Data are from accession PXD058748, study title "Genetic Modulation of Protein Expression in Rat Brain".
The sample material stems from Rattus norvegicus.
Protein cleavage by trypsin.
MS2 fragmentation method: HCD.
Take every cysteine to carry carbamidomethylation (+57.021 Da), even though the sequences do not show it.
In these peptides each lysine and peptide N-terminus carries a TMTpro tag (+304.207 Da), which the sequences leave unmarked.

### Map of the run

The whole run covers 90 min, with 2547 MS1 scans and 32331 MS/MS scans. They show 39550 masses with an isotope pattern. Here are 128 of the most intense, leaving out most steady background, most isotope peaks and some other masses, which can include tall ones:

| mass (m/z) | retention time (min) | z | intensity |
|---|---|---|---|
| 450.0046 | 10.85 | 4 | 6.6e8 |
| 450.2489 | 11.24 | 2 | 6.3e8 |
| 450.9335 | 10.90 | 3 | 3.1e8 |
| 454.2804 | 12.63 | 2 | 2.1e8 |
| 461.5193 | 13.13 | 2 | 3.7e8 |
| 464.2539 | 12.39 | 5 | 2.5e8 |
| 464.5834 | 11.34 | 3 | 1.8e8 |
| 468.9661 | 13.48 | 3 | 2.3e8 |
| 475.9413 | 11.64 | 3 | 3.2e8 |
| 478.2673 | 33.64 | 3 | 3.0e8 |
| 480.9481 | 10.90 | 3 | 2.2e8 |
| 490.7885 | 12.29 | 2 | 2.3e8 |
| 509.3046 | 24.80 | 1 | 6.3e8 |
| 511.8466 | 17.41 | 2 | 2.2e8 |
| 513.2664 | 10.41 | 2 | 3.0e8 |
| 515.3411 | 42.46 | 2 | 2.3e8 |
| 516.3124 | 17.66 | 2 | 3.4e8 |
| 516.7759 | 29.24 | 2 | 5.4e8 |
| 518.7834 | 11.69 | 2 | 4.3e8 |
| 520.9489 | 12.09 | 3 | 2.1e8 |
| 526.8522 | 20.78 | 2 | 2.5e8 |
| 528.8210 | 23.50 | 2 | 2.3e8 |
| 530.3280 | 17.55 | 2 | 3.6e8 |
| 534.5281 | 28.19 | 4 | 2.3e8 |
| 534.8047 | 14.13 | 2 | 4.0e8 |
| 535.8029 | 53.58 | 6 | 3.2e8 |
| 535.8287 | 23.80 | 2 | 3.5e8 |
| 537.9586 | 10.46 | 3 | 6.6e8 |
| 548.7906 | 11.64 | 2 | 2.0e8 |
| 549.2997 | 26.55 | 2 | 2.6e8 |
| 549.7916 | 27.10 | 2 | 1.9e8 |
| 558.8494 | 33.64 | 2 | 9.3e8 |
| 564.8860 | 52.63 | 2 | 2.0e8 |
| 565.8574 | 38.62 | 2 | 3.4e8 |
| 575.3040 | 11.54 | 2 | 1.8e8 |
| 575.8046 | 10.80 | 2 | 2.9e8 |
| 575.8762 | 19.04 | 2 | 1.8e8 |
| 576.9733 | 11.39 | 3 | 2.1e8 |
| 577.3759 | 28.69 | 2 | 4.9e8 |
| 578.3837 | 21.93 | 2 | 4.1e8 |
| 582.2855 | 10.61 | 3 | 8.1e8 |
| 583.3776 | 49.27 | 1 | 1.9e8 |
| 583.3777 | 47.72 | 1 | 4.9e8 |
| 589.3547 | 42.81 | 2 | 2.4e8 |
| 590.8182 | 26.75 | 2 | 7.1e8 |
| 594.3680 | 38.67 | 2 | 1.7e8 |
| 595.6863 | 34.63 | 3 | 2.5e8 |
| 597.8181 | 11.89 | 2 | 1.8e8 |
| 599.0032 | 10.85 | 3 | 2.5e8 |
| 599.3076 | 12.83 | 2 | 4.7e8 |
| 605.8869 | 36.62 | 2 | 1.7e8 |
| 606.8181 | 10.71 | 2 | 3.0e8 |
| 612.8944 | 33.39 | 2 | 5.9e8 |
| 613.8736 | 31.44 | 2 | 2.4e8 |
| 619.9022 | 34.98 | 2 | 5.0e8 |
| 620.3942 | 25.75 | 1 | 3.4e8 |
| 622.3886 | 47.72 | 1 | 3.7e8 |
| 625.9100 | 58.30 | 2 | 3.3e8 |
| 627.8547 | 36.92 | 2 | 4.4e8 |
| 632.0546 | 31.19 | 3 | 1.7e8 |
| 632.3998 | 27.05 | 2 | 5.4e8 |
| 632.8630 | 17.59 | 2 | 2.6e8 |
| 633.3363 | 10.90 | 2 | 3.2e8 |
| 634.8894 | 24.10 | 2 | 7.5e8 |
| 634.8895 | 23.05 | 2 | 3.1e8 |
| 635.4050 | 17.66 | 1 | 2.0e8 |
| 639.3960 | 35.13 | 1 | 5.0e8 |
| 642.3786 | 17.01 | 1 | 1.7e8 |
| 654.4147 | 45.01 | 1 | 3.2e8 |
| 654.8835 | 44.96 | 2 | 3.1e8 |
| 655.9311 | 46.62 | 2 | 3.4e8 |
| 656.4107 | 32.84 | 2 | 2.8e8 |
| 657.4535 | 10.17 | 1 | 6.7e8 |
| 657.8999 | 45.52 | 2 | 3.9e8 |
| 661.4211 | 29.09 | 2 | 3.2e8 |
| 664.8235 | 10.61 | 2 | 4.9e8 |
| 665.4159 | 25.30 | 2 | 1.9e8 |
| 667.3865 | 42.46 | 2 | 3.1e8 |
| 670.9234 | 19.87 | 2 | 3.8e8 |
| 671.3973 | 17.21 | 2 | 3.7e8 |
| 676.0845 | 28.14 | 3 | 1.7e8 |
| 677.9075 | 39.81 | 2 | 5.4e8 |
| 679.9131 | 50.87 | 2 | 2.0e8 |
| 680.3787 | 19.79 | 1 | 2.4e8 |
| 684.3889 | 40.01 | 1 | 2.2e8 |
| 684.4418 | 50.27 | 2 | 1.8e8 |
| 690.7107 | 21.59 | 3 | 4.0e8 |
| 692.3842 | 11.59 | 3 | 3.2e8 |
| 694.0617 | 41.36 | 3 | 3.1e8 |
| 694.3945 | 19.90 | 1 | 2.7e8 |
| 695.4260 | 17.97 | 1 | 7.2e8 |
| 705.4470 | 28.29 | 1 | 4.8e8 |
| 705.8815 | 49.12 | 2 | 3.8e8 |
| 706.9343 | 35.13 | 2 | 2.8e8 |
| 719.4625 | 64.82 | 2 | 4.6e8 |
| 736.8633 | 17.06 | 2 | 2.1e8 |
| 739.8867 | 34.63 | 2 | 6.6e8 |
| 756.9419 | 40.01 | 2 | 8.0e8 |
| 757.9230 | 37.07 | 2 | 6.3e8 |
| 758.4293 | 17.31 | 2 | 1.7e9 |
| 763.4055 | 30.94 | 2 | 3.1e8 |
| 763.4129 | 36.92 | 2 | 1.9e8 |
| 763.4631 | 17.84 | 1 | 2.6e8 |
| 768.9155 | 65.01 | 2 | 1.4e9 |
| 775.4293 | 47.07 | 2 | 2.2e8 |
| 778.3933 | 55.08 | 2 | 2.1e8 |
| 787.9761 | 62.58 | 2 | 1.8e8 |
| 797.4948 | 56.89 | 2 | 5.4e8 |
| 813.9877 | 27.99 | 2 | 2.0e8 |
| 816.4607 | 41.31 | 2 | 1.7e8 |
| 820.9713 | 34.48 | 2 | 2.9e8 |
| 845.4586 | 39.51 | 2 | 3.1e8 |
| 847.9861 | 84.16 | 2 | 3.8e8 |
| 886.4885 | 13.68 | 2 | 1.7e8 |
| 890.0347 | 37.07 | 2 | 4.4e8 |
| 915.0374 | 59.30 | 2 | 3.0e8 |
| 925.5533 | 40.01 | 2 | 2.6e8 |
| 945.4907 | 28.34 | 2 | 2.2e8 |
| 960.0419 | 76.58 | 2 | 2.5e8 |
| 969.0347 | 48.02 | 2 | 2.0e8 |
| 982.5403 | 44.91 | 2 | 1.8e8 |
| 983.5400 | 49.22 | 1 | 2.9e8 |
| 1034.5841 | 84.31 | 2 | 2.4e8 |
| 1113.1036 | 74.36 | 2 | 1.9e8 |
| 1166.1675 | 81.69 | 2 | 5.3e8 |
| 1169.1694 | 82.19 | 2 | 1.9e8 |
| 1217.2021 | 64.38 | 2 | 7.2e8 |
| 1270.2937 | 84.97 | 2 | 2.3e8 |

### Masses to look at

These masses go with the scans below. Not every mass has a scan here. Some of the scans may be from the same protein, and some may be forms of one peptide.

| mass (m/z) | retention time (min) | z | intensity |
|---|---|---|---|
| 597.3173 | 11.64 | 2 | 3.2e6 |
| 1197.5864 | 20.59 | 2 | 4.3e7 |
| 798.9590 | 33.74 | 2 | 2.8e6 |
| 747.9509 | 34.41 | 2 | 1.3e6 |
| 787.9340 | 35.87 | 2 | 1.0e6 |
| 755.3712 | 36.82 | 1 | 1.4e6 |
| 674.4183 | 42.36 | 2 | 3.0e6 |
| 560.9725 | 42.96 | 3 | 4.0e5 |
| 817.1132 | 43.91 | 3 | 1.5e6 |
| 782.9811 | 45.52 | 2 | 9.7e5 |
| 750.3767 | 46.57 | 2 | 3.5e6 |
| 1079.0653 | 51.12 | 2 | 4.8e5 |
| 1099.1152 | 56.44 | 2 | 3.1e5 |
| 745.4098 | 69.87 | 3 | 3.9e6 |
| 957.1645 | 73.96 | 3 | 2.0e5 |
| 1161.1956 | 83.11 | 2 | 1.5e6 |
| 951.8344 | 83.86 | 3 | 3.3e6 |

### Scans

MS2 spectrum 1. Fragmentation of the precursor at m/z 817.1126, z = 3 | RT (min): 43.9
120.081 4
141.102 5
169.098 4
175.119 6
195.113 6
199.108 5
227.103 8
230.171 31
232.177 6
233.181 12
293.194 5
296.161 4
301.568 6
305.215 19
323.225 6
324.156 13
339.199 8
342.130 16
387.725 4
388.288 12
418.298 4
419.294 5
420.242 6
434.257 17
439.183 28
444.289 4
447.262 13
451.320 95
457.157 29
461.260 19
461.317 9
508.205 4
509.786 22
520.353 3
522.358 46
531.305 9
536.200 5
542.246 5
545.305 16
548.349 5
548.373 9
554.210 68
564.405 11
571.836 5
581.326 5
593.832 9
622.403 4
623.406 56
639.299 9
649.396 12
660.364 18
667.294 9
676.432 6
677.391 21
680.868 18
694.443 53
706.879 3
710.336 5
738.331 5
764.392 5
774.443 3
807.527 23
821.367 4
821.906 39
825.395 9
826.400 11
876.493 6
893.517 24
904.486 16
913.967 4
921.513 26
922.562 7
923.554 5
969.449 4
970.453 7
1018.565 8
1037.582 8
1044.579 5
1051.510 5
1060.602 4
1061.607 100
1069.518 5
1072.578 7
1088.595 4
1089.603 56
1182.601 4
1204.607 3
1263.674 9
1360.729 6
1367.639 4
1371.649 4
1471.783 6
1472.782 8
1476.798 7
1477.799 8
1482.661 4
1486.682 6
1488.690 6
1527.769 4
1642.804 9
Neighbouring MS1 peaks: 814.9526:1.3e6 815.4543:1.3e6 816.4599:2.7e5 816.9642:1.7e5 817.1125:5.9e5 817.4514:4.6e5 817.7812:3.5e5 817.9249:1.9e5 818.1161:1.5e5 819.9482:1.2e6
Interpretation: RSEPFPAPPEDDIATAK - 99%
From: Katanin p80 WD40 repeat-containing subunit B1 (Katnb1, A0A0G2JX20)
Assignments:
120.081	imm. F
141.102	internal PA-CO
169.098	internal PA
195.113	internal PP
199.108	internal EP-CO
227.103	internal EP
305.215	intact tag
324.156	internal PPE
339.199	b3²⁺
342.130	internal PED
387.725	b4²⁺
439.183	internal PPED
451.320	y1
457.157	internal PEDD
461.260	b5²⁺
461.317	b1
509.786	b6²⁺
520.353	a2
522.358	y2
545.305	b7²⁺
548.349	b2
554.210	internal PPEDD
593.832	b8²⁺
623.406	y3
649.396	a3
660.364	b3-NH3
667.294	internal PPEDDI
676.432	y4-H2O
677.391	b3
680.868	y10²⁺
694.443	y4
706.879	b10²⁺
764.392	b11²⁺
774.443	b4
807.527	y5
821.906	b12²⁺
893.517	a5
904.486	b5-NH3
913.967	b14²⁺
921.513	b5
922.562	y6
1018.565	b6
1037.582	y7
1061.607	a7
1072.578	b7-NH3
1089.603	b7
1263.674	y9
1360.729	y10
1527.769	b11
1642.804	b12

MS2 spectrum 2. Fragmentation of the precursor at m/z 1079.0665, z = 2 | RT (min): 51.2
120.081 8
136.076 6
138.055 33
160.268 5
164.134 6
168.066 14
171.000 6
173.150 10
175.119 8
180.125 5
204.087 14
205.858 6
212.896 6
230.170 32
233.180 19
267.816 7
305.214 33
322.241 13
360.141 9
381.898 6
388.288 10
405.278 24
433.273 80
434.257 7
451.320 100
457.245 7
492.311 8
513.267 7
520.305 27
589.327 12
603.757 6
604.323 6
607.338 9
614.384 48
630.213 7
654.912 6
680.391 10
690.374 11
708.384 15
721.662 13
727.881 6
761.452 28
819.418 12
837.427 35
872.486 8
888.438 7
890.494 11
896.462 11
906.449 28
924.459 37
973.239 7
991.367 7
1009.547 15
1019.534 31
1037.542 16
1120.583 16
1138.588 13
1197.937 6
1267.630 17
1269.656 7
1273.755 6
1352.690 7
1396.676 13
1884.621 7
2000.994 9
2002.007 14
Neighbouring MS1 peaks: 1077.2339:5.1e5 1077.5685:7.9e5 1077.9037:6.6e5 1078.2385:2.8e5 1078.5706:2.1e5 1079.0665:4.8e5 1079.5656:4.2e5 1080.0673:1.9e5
Interpretation: QSSTESITEEFYK - 99%
From: A-kinase anchor protein SPHKAP (Sphkap, P0C6C0)
Assignments:
120.081	imm. F
136.076	imm. Y
305.214	intact tag
360.141	internal TEE
405.278	a1
433.273	b1
451.320	y1
492.311	a2
520.305	b2
589.327	b3-H2O
607.338	b3
614.384	y2
680.391	a4
690.374	b4-H2O
708.384	b4
761.452	y3
819.418	y11²⁺
837.427	b5
872.486	y4-H2O
890.494	y4
896.462	a6
906.449	b6-H2O
924.459	b6
1009.547	a7
1019.534	y5
1037.542	b7
1120.583	y6
1138.588	b8
1267.630	b9
1396.676	b10

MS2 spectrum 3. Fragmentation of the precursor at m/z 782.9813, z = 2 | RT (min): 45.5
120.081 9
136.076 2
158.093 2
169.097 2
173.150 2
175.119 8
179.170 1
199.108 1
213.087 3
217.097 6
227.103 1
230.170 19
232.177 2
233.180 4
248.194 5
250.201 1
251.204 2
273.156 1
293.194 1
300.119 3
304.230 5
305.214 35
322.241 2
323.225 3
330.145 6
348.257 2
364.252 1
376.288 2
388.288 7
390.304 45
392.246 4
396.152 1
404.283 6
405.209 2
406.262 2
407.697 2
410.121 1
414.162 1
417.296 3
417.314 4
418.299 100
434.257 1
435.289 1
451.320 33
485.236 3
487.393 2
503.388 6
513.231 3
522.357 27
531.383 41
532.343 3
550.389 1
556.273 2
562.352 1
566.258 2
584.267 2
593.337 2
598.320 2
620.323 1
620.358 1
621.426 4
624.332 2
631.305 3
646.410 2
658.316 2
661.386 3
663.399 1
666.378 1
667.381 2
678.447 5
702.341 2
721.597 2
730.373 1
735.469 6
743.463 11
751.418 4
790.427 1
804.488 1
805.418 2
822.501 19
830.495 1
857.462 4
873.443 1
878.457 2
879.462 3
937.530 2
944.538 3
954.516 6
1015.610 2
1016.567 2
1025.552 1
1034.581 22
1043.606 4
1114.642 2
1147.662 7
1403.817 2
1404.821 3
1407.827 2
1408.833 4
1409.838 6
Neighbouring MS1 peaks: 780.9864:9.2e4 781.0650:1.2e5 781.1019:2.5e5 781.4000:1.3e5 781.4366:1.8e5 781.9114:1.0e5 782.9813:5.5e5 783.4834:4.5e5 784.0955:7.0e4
Interpretation: ILPDSGGVAK - 99%
From: CCR4-NOT transcription complex, subunit 1 (Cnot1, G3V7M0)
Assignments:
213.087	internal PD
300.119	internal PDS
305.214	intact tag
390.304	a1
414.162	internal PDSGG
418.299	b1
451.320	y1
503.388	a2
513.231	internal PDSGGV
522.357	y2
531.383	b2
621.426	y3
678.447	y4
735.469	y5
743.463	b4
804.488	y6-H2O
822.501	y6
830.495	b5
937.530	y7
944.538	b7
1015.610	a8
1016.567	y8-H2O
1034.581	y8
1043.606	b8
1114.642	b9
1147.662	y9

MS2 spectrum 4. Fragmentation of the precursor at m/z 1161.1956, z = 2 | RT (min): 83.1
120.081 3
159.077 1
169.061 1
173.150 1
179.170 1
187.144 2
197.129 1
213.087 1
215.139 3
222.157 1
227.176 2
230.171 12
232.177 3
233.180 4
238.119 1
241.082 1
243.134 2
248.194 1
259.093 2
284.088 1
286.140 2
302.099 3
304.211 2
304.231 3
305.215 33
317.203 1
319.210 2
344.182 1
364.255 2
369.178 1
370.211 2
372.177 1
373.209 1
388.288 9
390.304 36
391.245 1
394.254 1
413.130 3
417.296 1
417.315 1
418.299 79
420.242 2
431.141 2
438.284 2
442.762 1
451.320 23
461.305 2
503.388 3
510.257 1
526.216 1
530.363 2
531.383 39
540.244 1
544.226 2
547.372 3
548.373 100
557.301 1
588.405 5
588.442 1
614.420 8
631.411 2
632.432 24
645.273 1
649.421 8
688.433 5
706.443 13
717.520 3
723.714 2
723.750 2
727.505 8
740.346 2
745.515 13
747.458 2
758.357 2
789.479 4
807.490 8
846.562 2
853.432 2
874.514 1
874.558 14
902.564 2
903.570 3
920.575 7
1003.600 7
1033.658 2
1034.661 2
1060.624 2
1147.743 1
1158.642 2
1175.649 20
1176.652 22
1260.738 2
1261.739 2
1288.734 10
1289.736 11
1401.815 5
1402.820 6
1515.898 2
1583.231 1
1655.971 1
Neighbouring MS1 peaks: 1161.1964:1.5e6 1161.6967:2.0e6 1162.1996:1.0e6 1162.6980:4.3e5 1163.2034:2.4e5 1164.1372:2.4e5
Interpretation: IITLEEGDLILTGTPK - 99%
From: Oxaloacetate tautomerase FAHD1, mitochondrial (Fahd1, Q6AYQ8)
Assignments:
159.077	internal TG
187.144	internal IT-CO
197.129	internal IT-H2O
215.139	internal IT
227.176	internal LI
241.082	internal EE-H2O
243.134	internal LE
259.093	internal EE
284.088	internal EGD-H2O
286.140	internal GDL
302.099	internal EGD
305.215	intact tag
344.182	internal TLE
372.177	internal LEE
373.209	internal LTGT
390.304	a1
418.299	b1
431.141	internal EEGD
451.320	y1
503.388	a2
530.363	y2-H2O
531.383	b2
548.373	y2
614.420	b3-H2O
631.411	y3-H2O
632.432	b3
649.421	y3
688.433	y4-H2O
706.443	y4
717.520	a4
727.505	b4-H2O
745.515	b4
789.479	y5-H2O
807.490	y5
846.562	a5
874.558	b5
902.564	y6-H2O
920.575	y6
1003.600	b6
1033.658	y7
1034.661	y7+i
1060.624	b7
1175.649	b8
1176.652	b8+i
1260.738	a9
1261.739	a9+i
1288.734	b9
1289.736	b9+i
1401.815	b10
1402.820	b10+i

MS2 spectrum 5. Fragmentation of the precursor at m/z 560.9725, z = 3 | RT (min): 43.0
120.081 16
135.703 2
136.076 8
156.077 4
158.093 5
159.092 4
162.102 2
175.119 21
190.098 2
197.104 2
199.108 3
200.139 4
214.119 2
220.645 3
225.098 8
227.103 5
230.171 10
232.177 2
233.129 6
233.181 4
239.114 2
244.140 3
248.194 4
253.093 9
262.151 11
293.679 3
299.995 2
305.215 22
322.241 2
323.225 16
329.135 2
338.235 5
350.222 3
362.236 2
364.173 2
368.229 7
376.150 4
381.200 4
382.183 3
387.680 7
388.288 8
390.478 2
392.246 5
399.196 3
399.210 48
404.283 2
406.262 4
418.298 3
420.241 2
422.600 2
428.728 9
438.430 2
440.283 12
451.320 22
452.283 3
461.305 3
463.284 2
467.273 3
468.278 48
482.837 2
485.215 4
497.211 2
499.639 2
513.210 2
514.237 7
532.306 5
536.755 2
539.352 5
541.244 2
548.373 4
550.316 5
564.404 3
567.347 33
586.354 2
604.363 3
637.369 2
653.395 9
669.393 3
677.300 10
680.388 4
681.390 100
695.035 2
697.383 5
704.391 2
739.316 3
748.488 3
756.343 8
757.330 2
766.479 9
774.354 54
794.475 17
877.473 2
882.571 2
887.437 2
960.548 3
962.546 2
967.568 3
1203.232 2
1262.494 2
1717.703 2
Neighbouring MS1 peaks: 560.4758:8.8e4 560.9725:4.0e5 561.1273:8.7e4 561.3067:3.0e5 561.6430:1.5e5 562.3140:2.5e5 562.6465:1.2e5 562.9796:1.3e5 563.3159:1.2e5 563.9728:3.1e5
Interpretation: YVNILPYDHSR - 60%; alternatively YVNLLPYDHSR - 40%
From: Receptor-type tyrosine-protein phosphatase alpha (Ptpra, A0ABK0L3A4)
Assignments for the first candidate:
136.076	imm. Y
158.093	y1-NH3
175.119	y1
197.104	internal HS-CO
214.119	internal VN
225.098	internal HS
244.140	y2-H2O
253.093	internal DH
262.151	y2
305.215	intact tag
376.150	internal PYD
381.200	y3-H2O
382.183	y3-NH3
387.680	y6²⁺
399.210	y3
440.283	a1
468.278	b1
497.211	y4-NH3
513.210	internal PYDH
514.237	y4
539.352	a2
567.347	b2
653.395	a3
677.300	y5
681.390	b3
756.343	y6-H2O
757.330	y6-NH3
766.479	a4
774.354	y6
794.475	b4
887.437	y7

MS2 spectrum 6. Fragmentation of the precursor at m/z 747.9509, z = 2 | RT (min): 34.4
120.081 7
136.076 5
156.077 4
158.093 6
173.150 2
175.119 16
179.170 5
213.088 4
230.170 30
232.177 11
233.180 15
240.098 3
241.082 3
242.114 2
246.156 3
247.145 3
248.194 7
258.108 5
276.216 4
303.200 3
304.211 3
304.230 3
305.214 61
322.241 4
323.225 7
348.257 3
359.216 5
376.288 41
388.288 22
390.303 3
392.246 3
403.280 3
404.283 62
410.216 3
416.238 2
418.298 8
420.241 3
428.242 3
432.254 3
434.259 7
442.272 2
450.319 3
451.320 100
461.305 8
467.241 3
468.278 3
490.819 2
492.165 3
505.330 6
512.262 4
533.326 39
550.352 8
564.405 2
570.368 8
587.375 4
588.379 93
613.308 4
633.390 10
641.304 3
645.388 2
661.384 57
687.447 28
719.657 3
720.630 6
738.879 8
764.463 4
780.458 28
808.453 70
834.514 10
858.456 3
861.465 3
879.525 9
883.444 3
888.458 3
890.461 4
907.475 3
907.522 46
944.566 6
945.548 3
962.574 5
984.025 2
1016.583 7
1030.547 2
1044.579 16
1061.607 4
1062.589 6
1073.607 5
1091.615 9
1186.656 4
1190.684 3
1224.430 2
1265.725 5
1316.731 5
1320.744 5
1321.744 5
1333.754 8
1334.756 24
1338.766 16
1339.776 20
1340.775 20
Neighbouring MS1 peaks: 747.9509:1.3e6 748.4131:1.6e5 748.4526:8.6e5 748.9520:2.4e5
Interpretation: VEQFVHK - 99%
From: Phosphatidylinositol transfer protein, cytoplasmic 1 (Pitpnc1, A0A8I6A182)
Assignments:
120.081	imm. F
240.098	internal EQ-H2O
247.145	internal FV
258.108	internal EQ
305.214	intact tag
376.288	a1
404.283	b1
451.320	y1
505.330	a2
512.262	internal QFVH
533.326	b2
570.368	y2-H2O
588.379	y2
633.390	a3
661.384	b3
687.447	y3
780.458	a4
808.453	b4
834.514	y4
879.525	a5
907.522	b5
945.548	y5-NH3
962.574	y5
1016.583	a6
1044.579	b6
1073.607	y6-H2O
1091.615	y6

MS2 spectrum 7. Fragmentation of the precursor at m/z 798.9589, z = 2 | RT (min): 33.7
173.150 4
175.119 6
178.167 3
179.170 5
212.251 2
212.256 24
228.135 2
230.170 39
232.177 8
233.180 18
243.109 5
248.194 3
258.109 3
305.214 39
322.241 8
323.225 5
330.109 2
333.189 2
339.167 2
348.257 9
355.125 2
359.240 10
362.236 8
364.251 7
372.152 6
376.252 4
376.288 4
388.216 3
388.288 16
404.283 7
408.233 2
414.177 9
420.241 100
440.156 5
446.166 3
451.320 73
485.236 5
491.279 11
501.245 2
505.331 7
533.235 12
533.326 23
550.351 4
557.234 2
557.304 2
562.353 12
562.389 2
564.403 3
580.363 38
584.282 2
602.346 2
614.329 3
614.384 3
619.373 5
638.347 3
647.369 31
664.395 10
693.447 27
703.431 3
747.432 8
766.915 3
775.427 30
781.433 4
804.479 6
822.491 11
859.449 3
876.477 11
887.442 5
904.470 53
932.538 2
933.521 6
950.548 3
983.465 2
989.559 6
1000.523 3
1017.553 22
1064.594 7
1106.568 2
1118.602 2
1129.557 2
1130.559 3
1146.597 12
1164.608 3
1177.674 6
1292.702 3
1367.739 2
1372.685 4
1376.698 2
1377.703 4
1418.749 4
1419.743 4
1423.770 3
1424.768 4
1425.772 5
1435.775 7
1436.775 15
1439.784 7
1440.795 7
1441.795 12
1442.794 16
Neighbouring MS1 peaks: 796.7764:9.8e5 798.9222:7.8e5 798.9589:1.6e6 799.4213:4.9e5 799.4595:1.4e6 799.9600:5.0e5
Interpretation: DLNQEIEK - 99%
From: Leucine zipper protein 1 (Luzp1, Q9ESV1)
Assignments:
228.135	internal LN
243.109	internal NQ
258.109	internal QE
305.214	intact tag
372.152	internal NQE
420.241	b1
451.320	y1
485.236	internal LNQE
505.331	a2
533.326	b2
562.353	y2-H2O
580.363	y2
619.373	a3
647.369	b3
693.447	y3
747.432	a4
775.427	b4
804.479	y4-H2O
822.491	y4
876.477	a5
887.442	b5-NH3
904.470	b5
932.538	y5-H2O
933.521	y5-NH3
950.548	y5
989.559	a6
1000.523	b6-NH3
1017.553	b6
1064.594	y6
1118.602	a7
1146.597	b7
1177.674	y7

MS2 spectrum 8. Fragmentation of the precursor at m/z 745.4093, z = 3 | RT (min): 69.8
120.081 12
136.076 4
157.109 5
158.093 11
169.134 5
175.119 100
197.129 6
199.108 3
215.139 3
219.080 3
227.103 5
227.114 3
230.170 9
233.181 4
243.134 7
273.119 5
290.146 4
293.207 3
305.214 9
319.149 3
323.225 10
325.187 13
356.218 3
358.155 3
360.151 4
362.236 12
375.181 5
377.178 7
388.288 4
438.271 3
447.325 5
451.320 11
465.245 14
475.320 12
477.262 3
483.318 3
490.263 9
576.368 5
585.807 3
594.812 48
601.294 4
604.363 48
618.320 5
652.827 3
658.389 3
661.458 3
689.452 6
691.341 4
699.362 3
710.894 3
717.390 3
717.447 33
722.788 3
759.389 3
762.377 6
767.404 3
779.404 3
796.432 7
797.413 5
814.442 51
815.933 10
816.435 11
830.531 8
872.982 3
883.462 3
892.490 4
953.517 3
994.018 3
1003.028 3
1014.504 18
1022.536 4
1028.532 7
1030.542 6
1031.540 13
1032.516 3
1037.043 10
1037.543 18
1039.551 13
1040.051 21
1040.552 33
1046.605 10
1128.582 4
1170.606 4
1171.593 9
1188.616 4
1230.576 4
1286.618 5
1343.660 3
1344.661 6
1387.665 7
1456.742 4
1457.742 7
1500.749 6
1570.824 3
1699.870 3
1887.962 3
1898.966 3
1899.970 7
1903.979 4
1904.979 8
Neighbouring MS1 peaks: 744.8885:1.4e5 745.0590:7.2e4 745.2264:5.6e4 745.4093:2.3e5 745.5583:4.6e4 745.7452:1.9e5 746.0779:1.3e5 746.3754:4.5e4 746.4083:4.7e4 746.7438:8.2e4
Interpretation: GLEILTDMSRPVQLSDR - 99%
From: T-complex protein 1 subunit delta (Cct4, Q7TPB1)
Assignments:
157.109	y1-H2O
158.093	y1-NH3
169.134	internal PV-CO
175.119	y1
197.129	internal PV
215.139	internal LT
219.080	internal MS
243.134	internal LE
273.119	y2-NH3
290.146	y2
305.214	intact tag
325.187	internal PVQ
356.218	internal LEI
360.151	y3-NH3
362.236	b1
375.181	internal MSR
377.178	y3
438.271	internal PVQL
447.325	a2
475.320	b2
477.262	y8-NH3²⁺
490.263	y4
576.368	a3
585.807	y10-H2O²⁺
594.812	y10²⁺
601.294	y5-NH3
604.363	b3
618.320	y5
689.452	a4
710.894	b10²⁺
717.390	y6
717.447	b4
759.389	y13²⁺
796.432	y7-H2O
797.413	y7-NH3
814.442	y7
815.933	y14²⁺
816.435	y14²⁺+i
830.531	b5
872.982	b13²⁺
953.517	y8-NH3
1040.552	y9-NH3
1046.605	b7
1170.606	y10-H2O
1171.593	y10-NH3
1188.616	y10
1286.618	y11-NH3
1387.665	y12-NH3
1500.749	y13-NH3

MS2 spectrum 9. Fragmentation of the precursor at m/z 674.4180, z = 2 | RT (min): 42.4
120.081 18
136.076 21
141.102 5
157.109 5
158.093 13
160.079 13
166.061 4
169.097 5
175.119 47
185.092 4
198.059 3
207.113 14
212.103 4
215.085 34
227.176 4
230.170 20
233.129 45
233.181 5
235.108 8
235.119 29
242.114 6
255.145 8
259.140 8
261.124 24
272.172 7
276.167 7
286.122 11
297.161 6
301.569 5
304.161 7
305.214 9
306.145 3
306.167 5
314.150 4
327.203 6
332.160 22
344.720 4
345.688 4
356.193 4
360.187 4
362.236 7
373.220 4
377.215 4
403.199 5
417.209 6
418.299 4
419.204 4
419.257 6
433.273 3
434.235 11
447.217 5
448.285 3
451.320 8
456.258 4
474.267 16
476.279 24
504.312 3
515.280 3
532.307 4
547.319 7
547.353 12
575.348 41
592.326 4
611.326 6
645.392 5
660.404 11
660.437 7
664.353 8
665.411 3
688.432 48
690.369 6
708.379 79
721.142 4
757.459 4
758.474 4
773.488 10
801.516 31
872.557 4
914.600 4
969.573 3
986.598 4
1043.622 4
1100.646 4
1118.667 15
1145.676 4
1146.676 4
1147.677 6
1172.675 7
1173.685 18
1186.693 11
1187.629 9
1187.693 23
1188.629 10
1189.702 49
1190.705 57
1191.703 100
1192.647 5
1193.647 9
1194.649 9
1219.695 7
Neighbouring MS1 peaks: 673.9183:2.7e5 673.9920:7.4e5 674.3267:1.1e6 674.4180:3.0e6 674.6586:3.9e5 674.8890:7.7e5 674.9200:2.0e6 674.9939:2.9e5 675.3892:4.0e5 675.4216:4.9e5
Interpretation: GNVILIGTTR - 99%
From: Echinoderm microtubule-associated protein-like 1 (Eml1, Q4V8C3)
Assignments:
157.109	y1-H2O
158.093	y1-NH3
175.119	y1
259.140	y2-NH3
276.167	y2
305.214	intact tag
327.203	internal NVI
360.187	y3-NH3
362.236	b1
377.215	y3
417.209	y4-NH3
434.235	y4
448.285	a2
476.279	b2
547.319	y5
547.353	a3
575.348	b3
660.404	y6
660.437	a4
665.411	prec-H2O²⁺
688.432	b4
773.488	y7
801.516	b5
872.557	y8
914.600	b6
969.573	y9-NH3
986.598	y9

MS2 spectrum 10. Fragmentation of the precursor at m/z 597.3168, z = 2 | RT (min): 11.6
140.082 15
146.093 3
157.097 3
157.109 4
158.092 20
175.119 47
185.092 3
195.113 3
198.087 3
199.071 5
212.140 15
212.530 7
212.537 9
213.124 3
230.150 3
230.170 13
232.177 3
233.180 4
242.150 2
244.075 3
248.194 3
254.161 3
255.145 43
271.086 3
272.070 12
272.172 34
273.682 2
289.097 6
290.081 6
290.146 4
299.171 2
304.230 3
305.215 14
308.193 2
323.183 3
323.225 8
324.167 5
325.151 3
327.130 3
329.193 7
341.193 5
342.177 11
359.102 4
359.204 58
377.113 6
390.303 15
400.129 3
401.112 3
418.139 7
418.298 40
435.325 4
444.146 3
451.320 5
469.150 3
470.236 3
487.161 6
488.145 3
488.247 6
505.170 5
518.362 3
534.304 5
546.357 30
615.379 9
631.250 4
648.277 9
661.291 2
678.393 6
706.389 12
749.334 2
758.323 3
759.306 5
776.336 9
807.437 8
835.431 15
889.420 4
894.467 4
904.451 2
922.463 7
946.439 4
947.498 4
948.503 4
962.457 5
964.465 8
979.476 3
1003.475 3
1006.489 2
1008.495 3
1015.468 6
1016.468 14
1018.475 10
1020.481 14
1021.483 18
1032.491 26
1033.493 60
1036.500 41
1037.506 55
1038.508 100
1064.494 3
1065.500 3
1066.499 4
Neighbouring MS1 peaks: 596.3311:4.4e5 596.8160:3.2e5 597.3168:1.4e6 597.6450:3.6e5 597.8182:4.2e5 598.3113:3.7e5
Interpretation: LQCESPR - 99%
From: RCG59981 (Elfn2, A6HSL8)
Assignments:
157.109	y1-H2O
158.092	y1-NH3
175.119	y1
254.161	y2-H2O
255.145	y2-NH3
272.172	y2
305.215	intact tag
341.193	y3-H2O
342.177	y3-NH3
359.102	internal CES-H2O
359.204	y3
377.113	internal CES
390.303	a1
400.129	internal QCE-H2O
418.139	internal QCE
418.298	b1
470.236	y4-H2O
488.247	y4
505.170	internal QCES
518.362	a2
546.357	b2
631.250	y5-NH3
648.277	y5
678.393	a3
706.389	b3
758.323	y6-H2O
759.306	y6-NH3
776.336	y6
807.437	a4
835.431	b4
894.467	a5
904.451	b5-H2O
922.463	b5

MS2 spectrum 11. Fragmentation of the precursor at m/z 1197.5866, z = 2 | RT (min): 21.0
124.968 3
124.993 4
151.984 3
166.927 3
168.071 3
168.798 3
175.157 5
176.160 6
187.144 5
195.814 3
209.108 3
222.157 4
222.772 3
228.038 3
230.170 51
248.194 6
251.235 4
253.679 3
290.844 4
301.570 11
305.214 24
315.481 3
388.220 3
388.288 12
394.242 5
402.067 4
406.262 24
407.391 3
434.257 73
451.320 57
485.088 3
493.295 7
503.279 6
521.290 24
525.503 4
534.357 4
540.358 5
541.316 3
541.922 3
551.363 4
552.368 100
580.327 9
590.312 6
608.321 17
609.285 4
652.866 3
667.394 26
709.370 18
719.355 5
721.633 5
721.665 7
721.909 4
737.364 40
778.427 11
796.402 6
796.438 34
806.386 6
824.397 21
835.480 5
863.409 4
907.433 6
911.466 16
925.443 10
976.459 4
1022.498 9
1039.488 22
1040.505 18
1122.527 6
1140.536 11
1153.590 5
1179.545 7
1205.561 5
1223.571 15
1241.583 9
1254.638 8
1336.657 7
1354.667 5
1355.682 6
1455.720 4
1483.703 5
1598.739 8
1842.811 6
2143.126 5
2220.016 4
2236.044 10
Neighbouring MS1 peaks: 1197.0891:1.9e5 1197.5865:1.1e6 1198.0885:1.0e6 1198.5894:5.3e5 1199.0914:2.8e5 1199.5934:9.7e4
Interpretation: ESSESTNTTIEDEDTK - 99%
From: Calcium/calmodulin-dependent protein kinase type II subunit alpha (Camk2a, P11275)
Assignments:
305.214	intact tag
406.262	a1
434.257	b1
451.320	y1
493.295	a2
503.279	b2-H2O
521.290	b2
534.357	y2-H2O
552.368	y2
580.327	a3
590.312	b3-H2O
608.321	b3
667.394	y3
709.370	a4
719.355	b4-H2O
737.364	b4
778.427	y4-H2O
796.402	a5
796.438	y4
806.386	b5-H2O
824.397	b5
907.433	b6-H2O
911.466	y5
925.443	b6
1022.498	y6-H2O
1039.488	b7
1040.505	y6
1122.527	b8-H2O
1140.536	b8
1153.590	y7
1223.571	b9-H2O
1241.583	b9
1254.638	y8
1336.657	b10-H2O
1354.667	b10
1355.682	y9
1455.720	a11
1483.703	b11
1598.739	b12
1842.811	b14

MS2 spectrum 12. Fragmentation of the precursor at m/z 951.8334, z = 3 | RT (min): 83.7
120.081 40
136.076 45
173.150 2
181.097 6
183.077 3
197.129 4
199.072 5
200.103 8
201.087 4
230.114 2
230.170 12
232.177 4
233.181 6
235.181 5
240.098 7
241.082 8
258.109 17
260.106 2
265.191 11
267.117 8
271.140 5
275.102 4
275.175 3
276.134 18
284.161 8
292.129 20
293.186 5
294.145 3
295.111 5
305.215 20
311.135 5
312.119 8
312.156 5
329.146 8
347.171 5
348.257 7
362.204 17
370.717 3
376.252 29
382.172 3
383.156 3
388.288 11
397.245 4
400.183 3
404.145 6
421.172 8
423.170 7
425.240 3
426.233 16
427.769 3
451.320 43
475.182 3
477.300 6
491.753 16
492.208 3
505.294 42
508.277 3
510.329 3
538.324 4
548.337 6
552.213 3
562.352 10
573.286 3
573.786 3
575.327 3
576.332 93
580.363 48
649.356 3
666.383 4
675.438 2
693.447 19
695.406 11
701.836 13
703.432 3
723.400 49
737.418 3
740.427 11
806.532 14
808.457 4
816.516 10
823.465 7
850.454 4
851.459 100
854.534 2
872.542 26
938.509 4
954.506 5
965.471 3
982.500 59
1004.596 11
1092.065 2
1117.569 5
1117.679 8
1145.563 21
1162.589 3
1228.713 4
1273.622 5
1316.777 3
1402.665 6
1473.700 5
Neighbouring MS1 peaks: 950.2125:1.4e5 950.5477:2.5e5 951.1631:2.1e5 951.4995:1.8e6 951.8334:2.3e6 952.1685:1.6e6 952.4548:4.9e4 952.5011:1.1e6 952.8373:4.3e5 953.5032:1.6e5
Interpretation: AEAFQMYQEAAQLDM[Oxidation]LLEK - 90%
From: Flotillin-1 (Flot1, Q9Z1E1)
Assignments:
120.081	imm. F
136.076	imm. Y
183.077	internal EA-H2O
200.103	internal AQ
201.087	internal EA
230.114	internal QE-CO
240.098	internal QE-H2O
258.109	internal QE
260.106	internal QM
267.117	internal MY-CO
271.140	internal AAQ
276.134	internal FQ
292.129	internal YQ
295.111	internal MY
305.215	intact tag
311.135	internal QEA-H2O
329.146	internal QEA
347.171	internal AFQ
348.257	a1
376.252	b1
400.183	internal QEAA
421.172	internal YQE
423.170	internal QMY
451.320	y1
477.300	a2
492.208	internal YQEA
505.294	b2
548.337	a3
552.213	internal MYQE
562.352	y2-H2O
576.332	b3
580.363	y2
675.438	y3-H2O
693.447	y3
695.406	a4
723.400	b4
806.532	y4
823.465	a5
851.459	b5
954.506	a6
965.471	b6-NH3
982.500	b6
1004.596	y6-CH4SO
1117.569	a7
1117.679	y7-CH4SO
1145.563	b7
1273.622	b8
1316.777	y9-CH4SO
1402.665	b9
1473.700	b10

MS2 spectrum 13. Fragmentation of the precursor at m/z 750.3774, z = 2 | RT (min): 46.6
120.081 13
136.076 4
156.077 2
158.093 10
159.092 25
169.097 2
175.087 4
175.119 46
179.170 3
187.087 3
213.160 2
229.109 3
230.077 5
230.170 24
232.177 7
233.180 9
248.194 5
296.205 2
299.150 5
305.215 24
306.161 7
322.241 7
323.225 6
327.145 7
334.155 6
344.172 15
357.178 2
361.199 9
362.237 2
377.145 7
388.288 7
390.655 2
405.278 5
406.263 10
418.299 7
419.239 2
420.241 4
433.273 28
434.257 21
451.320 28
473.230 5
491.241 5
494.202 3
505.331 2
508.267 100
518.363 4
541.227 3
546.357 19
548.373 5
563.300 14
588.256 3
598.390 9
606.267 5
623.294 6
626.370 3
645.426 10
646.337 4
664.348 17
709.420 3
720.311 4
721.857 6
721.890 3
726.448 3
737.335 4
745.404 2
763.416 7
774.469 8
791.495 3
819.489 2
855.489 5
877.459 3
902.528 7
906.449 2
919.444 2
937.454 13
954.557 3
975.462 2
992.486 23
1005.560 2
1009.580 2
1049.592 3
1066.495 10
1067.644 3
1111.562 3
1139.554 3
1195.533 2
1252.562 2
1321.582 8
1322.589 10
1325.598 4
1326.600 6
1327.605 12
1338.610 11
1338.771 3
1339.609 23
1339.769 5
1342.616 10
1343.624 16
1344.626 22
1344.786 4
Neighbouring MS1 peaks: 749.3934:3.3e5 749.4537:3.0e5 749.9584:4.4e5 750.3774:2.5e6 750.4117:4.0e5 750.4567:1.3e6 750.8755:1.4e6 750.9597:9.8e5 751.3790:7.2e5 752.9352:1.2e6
Interpretation: EETVNDFWR - 99%
From: Receptor-type tyrosine-protein phosphatase alpha (Ptpra, A0ABK0L3A4)
Assignments:
120.081	imm. F
158.093	y1-NH3
159.092	imm. W
175.119	y1
230.077	internal ND
305.215	intact tag
306.161	internal FW-CO
334.155	internal FW
344.172	y2-NH3
361.199	y2
377.145	internal NDF
406.263	a1
434.257	b1
491.241	y3-NH3
508.267	y3
563.300	b2
606.267	y4-NH3
623.294	y4
646.337	b3-H2O
664.348	b3
720.311	y5-NH3
737.335	y5
745.404	b4-H2O
763.416	b4
877.459	b5
919.444	y7-H2O
937.454	y7
975.462	b6-NH3
992.486	b6
1066.495	y8
1111.562	a7
1139.554	b7

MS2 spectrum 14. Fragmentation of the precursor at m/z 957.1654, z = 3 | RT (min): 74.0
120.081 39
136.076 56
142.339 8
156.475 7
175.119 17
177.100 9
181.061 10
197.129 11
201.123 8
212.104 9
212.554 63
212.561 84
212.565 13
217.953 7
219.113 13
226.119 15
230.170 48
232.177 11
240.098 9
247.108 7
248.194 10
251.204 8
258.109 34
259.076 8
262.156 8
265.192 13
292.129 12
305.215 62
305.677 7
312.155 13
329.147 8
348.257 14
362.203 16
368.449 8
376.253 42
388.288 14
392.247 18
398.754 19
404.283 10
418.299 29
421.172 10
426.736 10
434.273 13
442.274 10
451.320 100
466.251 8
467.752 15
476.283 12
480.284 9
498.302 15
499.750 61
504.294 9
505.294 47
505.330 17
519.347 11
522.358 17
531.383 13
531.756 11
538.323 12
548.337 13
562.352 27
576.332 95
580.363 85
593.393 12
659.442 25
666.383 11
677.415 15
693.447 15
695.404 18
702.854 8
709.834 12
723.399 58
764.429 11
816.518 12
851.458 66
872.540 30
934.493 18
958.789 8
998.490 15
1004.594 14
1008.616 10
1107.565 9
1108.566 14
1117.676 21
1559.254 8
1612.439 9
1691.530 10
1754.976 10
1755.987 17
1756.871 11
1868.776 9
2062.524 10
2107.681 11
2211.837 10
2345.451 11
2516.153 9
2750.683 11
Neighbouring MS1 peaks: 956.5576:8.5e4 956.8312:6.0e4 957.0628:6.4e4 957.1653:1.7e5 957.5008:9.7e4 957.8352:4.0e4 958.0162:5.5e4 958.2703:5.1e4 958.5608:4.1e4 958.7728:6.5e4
Compared with scan 12, this peptide measures about 16.00 Da heavier. Recurring here: scan 12's b1, b2, b3, b4, b5, y1, y2 and y3. Moved by the same mass: that scan's b6 to 998.490.
Interpretation: AEAFQM[Oxidation]YQEAAQLDM[Oxidation]LLEK - 90%
From: Flotillin-1 (Flot1, Q9Z1E1)
Assignments:
120.081	imm. F
136.076	imm. Y
305.215	intact tag
329.147	internal QEA
348.257	a1
376.253	b1
421.172	internal YQE
451.320	y1
505.294	b2
548.337	a3
562.352	y2-H2O
576.332	b3
580.363	y2
693.447	y3
695.404	a4
723.399	b4
851.458	b5
934.493	b6-CH4SO
998.490	b6
1004.594	y6-CH4SO
1117.676	y7-CH4SO

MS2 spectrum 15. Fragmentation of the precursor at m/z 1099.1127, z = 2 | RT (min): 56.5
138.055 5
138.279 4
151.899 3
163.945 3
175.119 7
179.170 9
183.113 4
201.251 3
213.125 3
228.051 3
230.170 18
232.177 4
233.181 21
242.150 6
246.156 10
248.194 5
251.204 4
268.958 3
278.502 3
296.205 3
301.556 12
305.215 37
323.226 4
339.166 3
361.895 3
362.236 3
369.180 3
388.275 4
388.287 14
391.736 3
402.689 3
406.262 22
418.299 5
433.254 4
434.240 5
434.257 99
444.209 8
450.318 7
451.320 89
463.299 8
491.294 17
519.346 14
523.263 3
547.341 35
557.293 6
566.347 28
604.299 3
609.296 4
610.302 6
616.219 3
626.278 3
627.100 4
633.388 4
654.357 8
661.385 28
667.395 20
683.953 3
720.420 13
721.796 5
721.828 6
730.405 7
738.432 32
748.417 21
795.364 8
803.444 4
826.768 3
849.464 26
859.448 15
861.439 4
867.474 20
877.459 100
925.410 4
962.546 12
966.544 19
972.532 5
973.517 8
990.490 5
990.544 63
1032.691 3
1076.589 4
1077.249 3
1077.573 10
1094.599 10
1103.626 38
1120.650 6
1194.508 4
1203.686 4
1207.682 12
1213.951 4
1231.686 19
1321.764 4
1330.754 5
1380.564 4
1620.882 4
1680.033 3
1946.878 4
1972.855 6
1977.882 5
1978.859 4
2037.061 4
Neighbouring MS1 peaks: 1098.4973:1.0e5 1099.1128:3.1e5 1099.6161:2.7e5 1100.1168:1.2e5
Interpretation: EINSEIIQVEATDK - 99%
From: FAT atypical cadherin 1 (Fat1, A0A8I6AQL3)
Assignments:
242.150	internal IQ
305.215	intact tag
406.262	a1
434.257	b1
444.209	internal INSE
451.320	y1
519.346	a2
547.341	b2
566.347	y2
633.388	a3
661.385	b3
667.395	y3
720.420	y4-H2O
730.405	b4-H2O
738.432	y4
748.417	b4
849.464	y5-H2O
859.448	b5-H2O
867.474	y5
877.459	b5
962.546	a6
966.544	y6
972.532	b6-H2O
973.517	b6-NH3
990.544	b6
1076.589	y7-H2O
1077.573	y7-NH3
1094.599	y7
1103.626	b7
1203.686	a8
1207.682	y8
1231.686	b8
1330.754	b9

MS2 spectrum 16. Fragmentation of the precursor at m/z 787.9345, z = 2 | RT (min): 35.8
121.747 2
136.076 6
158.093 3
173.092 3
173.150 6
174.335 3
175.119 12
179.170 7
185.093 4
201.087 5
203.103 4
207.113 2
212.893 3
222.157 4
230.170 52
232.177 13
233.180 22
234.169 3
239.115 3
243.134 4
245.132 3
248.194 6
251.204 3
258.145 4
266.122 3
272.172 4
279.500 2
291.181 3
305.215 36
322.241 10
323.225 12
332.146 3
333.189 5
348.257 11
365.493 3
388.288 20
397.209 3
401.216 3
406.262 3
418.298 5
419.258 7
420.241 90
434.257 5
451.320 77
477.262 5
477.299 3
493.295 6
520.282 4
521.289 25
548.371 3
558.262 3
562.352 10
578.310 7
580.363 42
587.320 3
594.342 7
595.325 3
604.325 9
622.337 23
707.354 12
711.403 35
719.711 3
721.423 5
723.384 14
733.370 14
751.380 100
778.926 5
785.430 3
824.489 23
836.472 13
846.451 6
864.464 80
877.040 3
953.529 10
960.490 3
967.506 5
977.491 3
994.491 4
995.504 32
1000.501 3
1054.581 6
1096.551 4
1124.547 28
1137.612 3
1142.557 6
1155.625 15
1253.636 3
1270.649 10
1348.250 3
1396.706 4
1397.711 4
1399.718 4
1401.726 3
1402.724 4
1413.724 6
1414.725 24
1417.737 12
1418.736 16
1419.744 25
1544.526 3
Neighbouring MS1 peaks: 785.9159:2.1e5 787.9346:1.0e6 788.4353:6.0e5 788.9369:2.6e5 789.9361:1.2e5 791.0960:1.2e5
Interpretation: DTTELMEK - 99%
From: A-kinase anchoring protein 9 (Akap9, A0A0G2K548)
Assignments:
185.093	internal TT-H2O
203.103	internal TT
243.134	internal EL
245.132	internal LM
305.215	intact tag
332.146	internal TTE
420.241	b1
451.320	y1
493.295	a2
521.289	b2
562.352	y2-H2O
580.363	y2
594.342	a3
604.325	b3-H2O
622.337	b3
711.403	y3
723.384	a4
733.370	b4-H2O
751.380	b4
778.926	prec-H2O²⁺
824.489	y4
836.472	a5
846.451	b5-H2O
864.464	b5
953.529	y5
967.506	a6
977.491	b6-H2O
995.504	b6
1054.581	y6
1096.551	a7
1124.547	b7
1137.612	y7-H2O
1155.625	y7

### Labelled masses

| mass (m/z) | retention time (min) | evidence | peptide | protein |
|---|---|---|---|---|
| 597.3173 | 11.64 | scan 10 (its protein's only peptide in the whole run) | LQCESPR | Elfn2 (rests on one peptide) |
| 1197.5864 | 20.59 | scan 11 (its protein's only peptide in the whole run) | ESSESTNTTIEDEDTK | Camk2a (rests on one peptide) |
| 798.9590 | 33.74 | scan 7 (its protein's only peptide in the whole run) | DLNQEIEK | Luzp1 (rests on one peptide) |
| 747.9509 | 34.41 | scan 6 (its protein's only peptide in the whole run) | VEQFVHK | Pitpnc1 (rests on one peptide) |
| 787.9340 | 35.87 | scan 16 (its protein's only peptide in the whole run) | DTTELMEK | Akap9 (rests on one peptide) |
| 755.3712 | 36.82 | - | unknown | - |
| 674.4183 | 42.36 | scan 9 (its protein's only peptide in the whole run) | GNVILIGTTR | Eml1 (rests on one peptide) |
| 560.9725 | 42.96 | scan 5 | YVNILPYDHSR (I or L uncertain) | Ptpra |
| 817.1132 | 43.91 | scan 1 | RSEPFPAPPEDDIATAK | Katnb1 |
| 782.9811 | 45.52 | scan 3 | ILPDSGGVAK | Cnot1 |
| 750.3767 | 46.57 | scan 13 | EETVNDFWR | Ptpra |
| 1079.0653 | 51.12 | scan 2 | QSSTESITEEFYK | Sphkap |
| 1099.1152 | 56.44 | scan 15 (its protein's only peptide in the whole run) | EINSEIIQVEATDK | Fat1 (rests on one peptide) |
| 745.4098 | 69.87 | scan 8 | GLEILTDMSRPVQLSDR | Cct4 |
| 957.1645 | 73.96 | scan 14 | AEAFQM[Oxidation]YQEAAQLDM[Oxidation]LLEK | Flot1 |
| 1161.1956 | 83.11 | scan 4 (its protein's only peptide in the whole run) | IITLEEGDLILTGTPK | Fahd1 (rests on one peptide) |
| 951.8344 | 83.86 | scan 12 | AEAFQMYQEAAQLDM[Oxidation]LLEK | Flot1 |

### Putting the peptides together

- Scans 5 and 13: 2 peptides of Receptor-type tyrosine-protein phosphatase alpha (Ptpra, A0ABK0L3A4). These scans cover residues 274-284 and 321-329 of its 805 residues.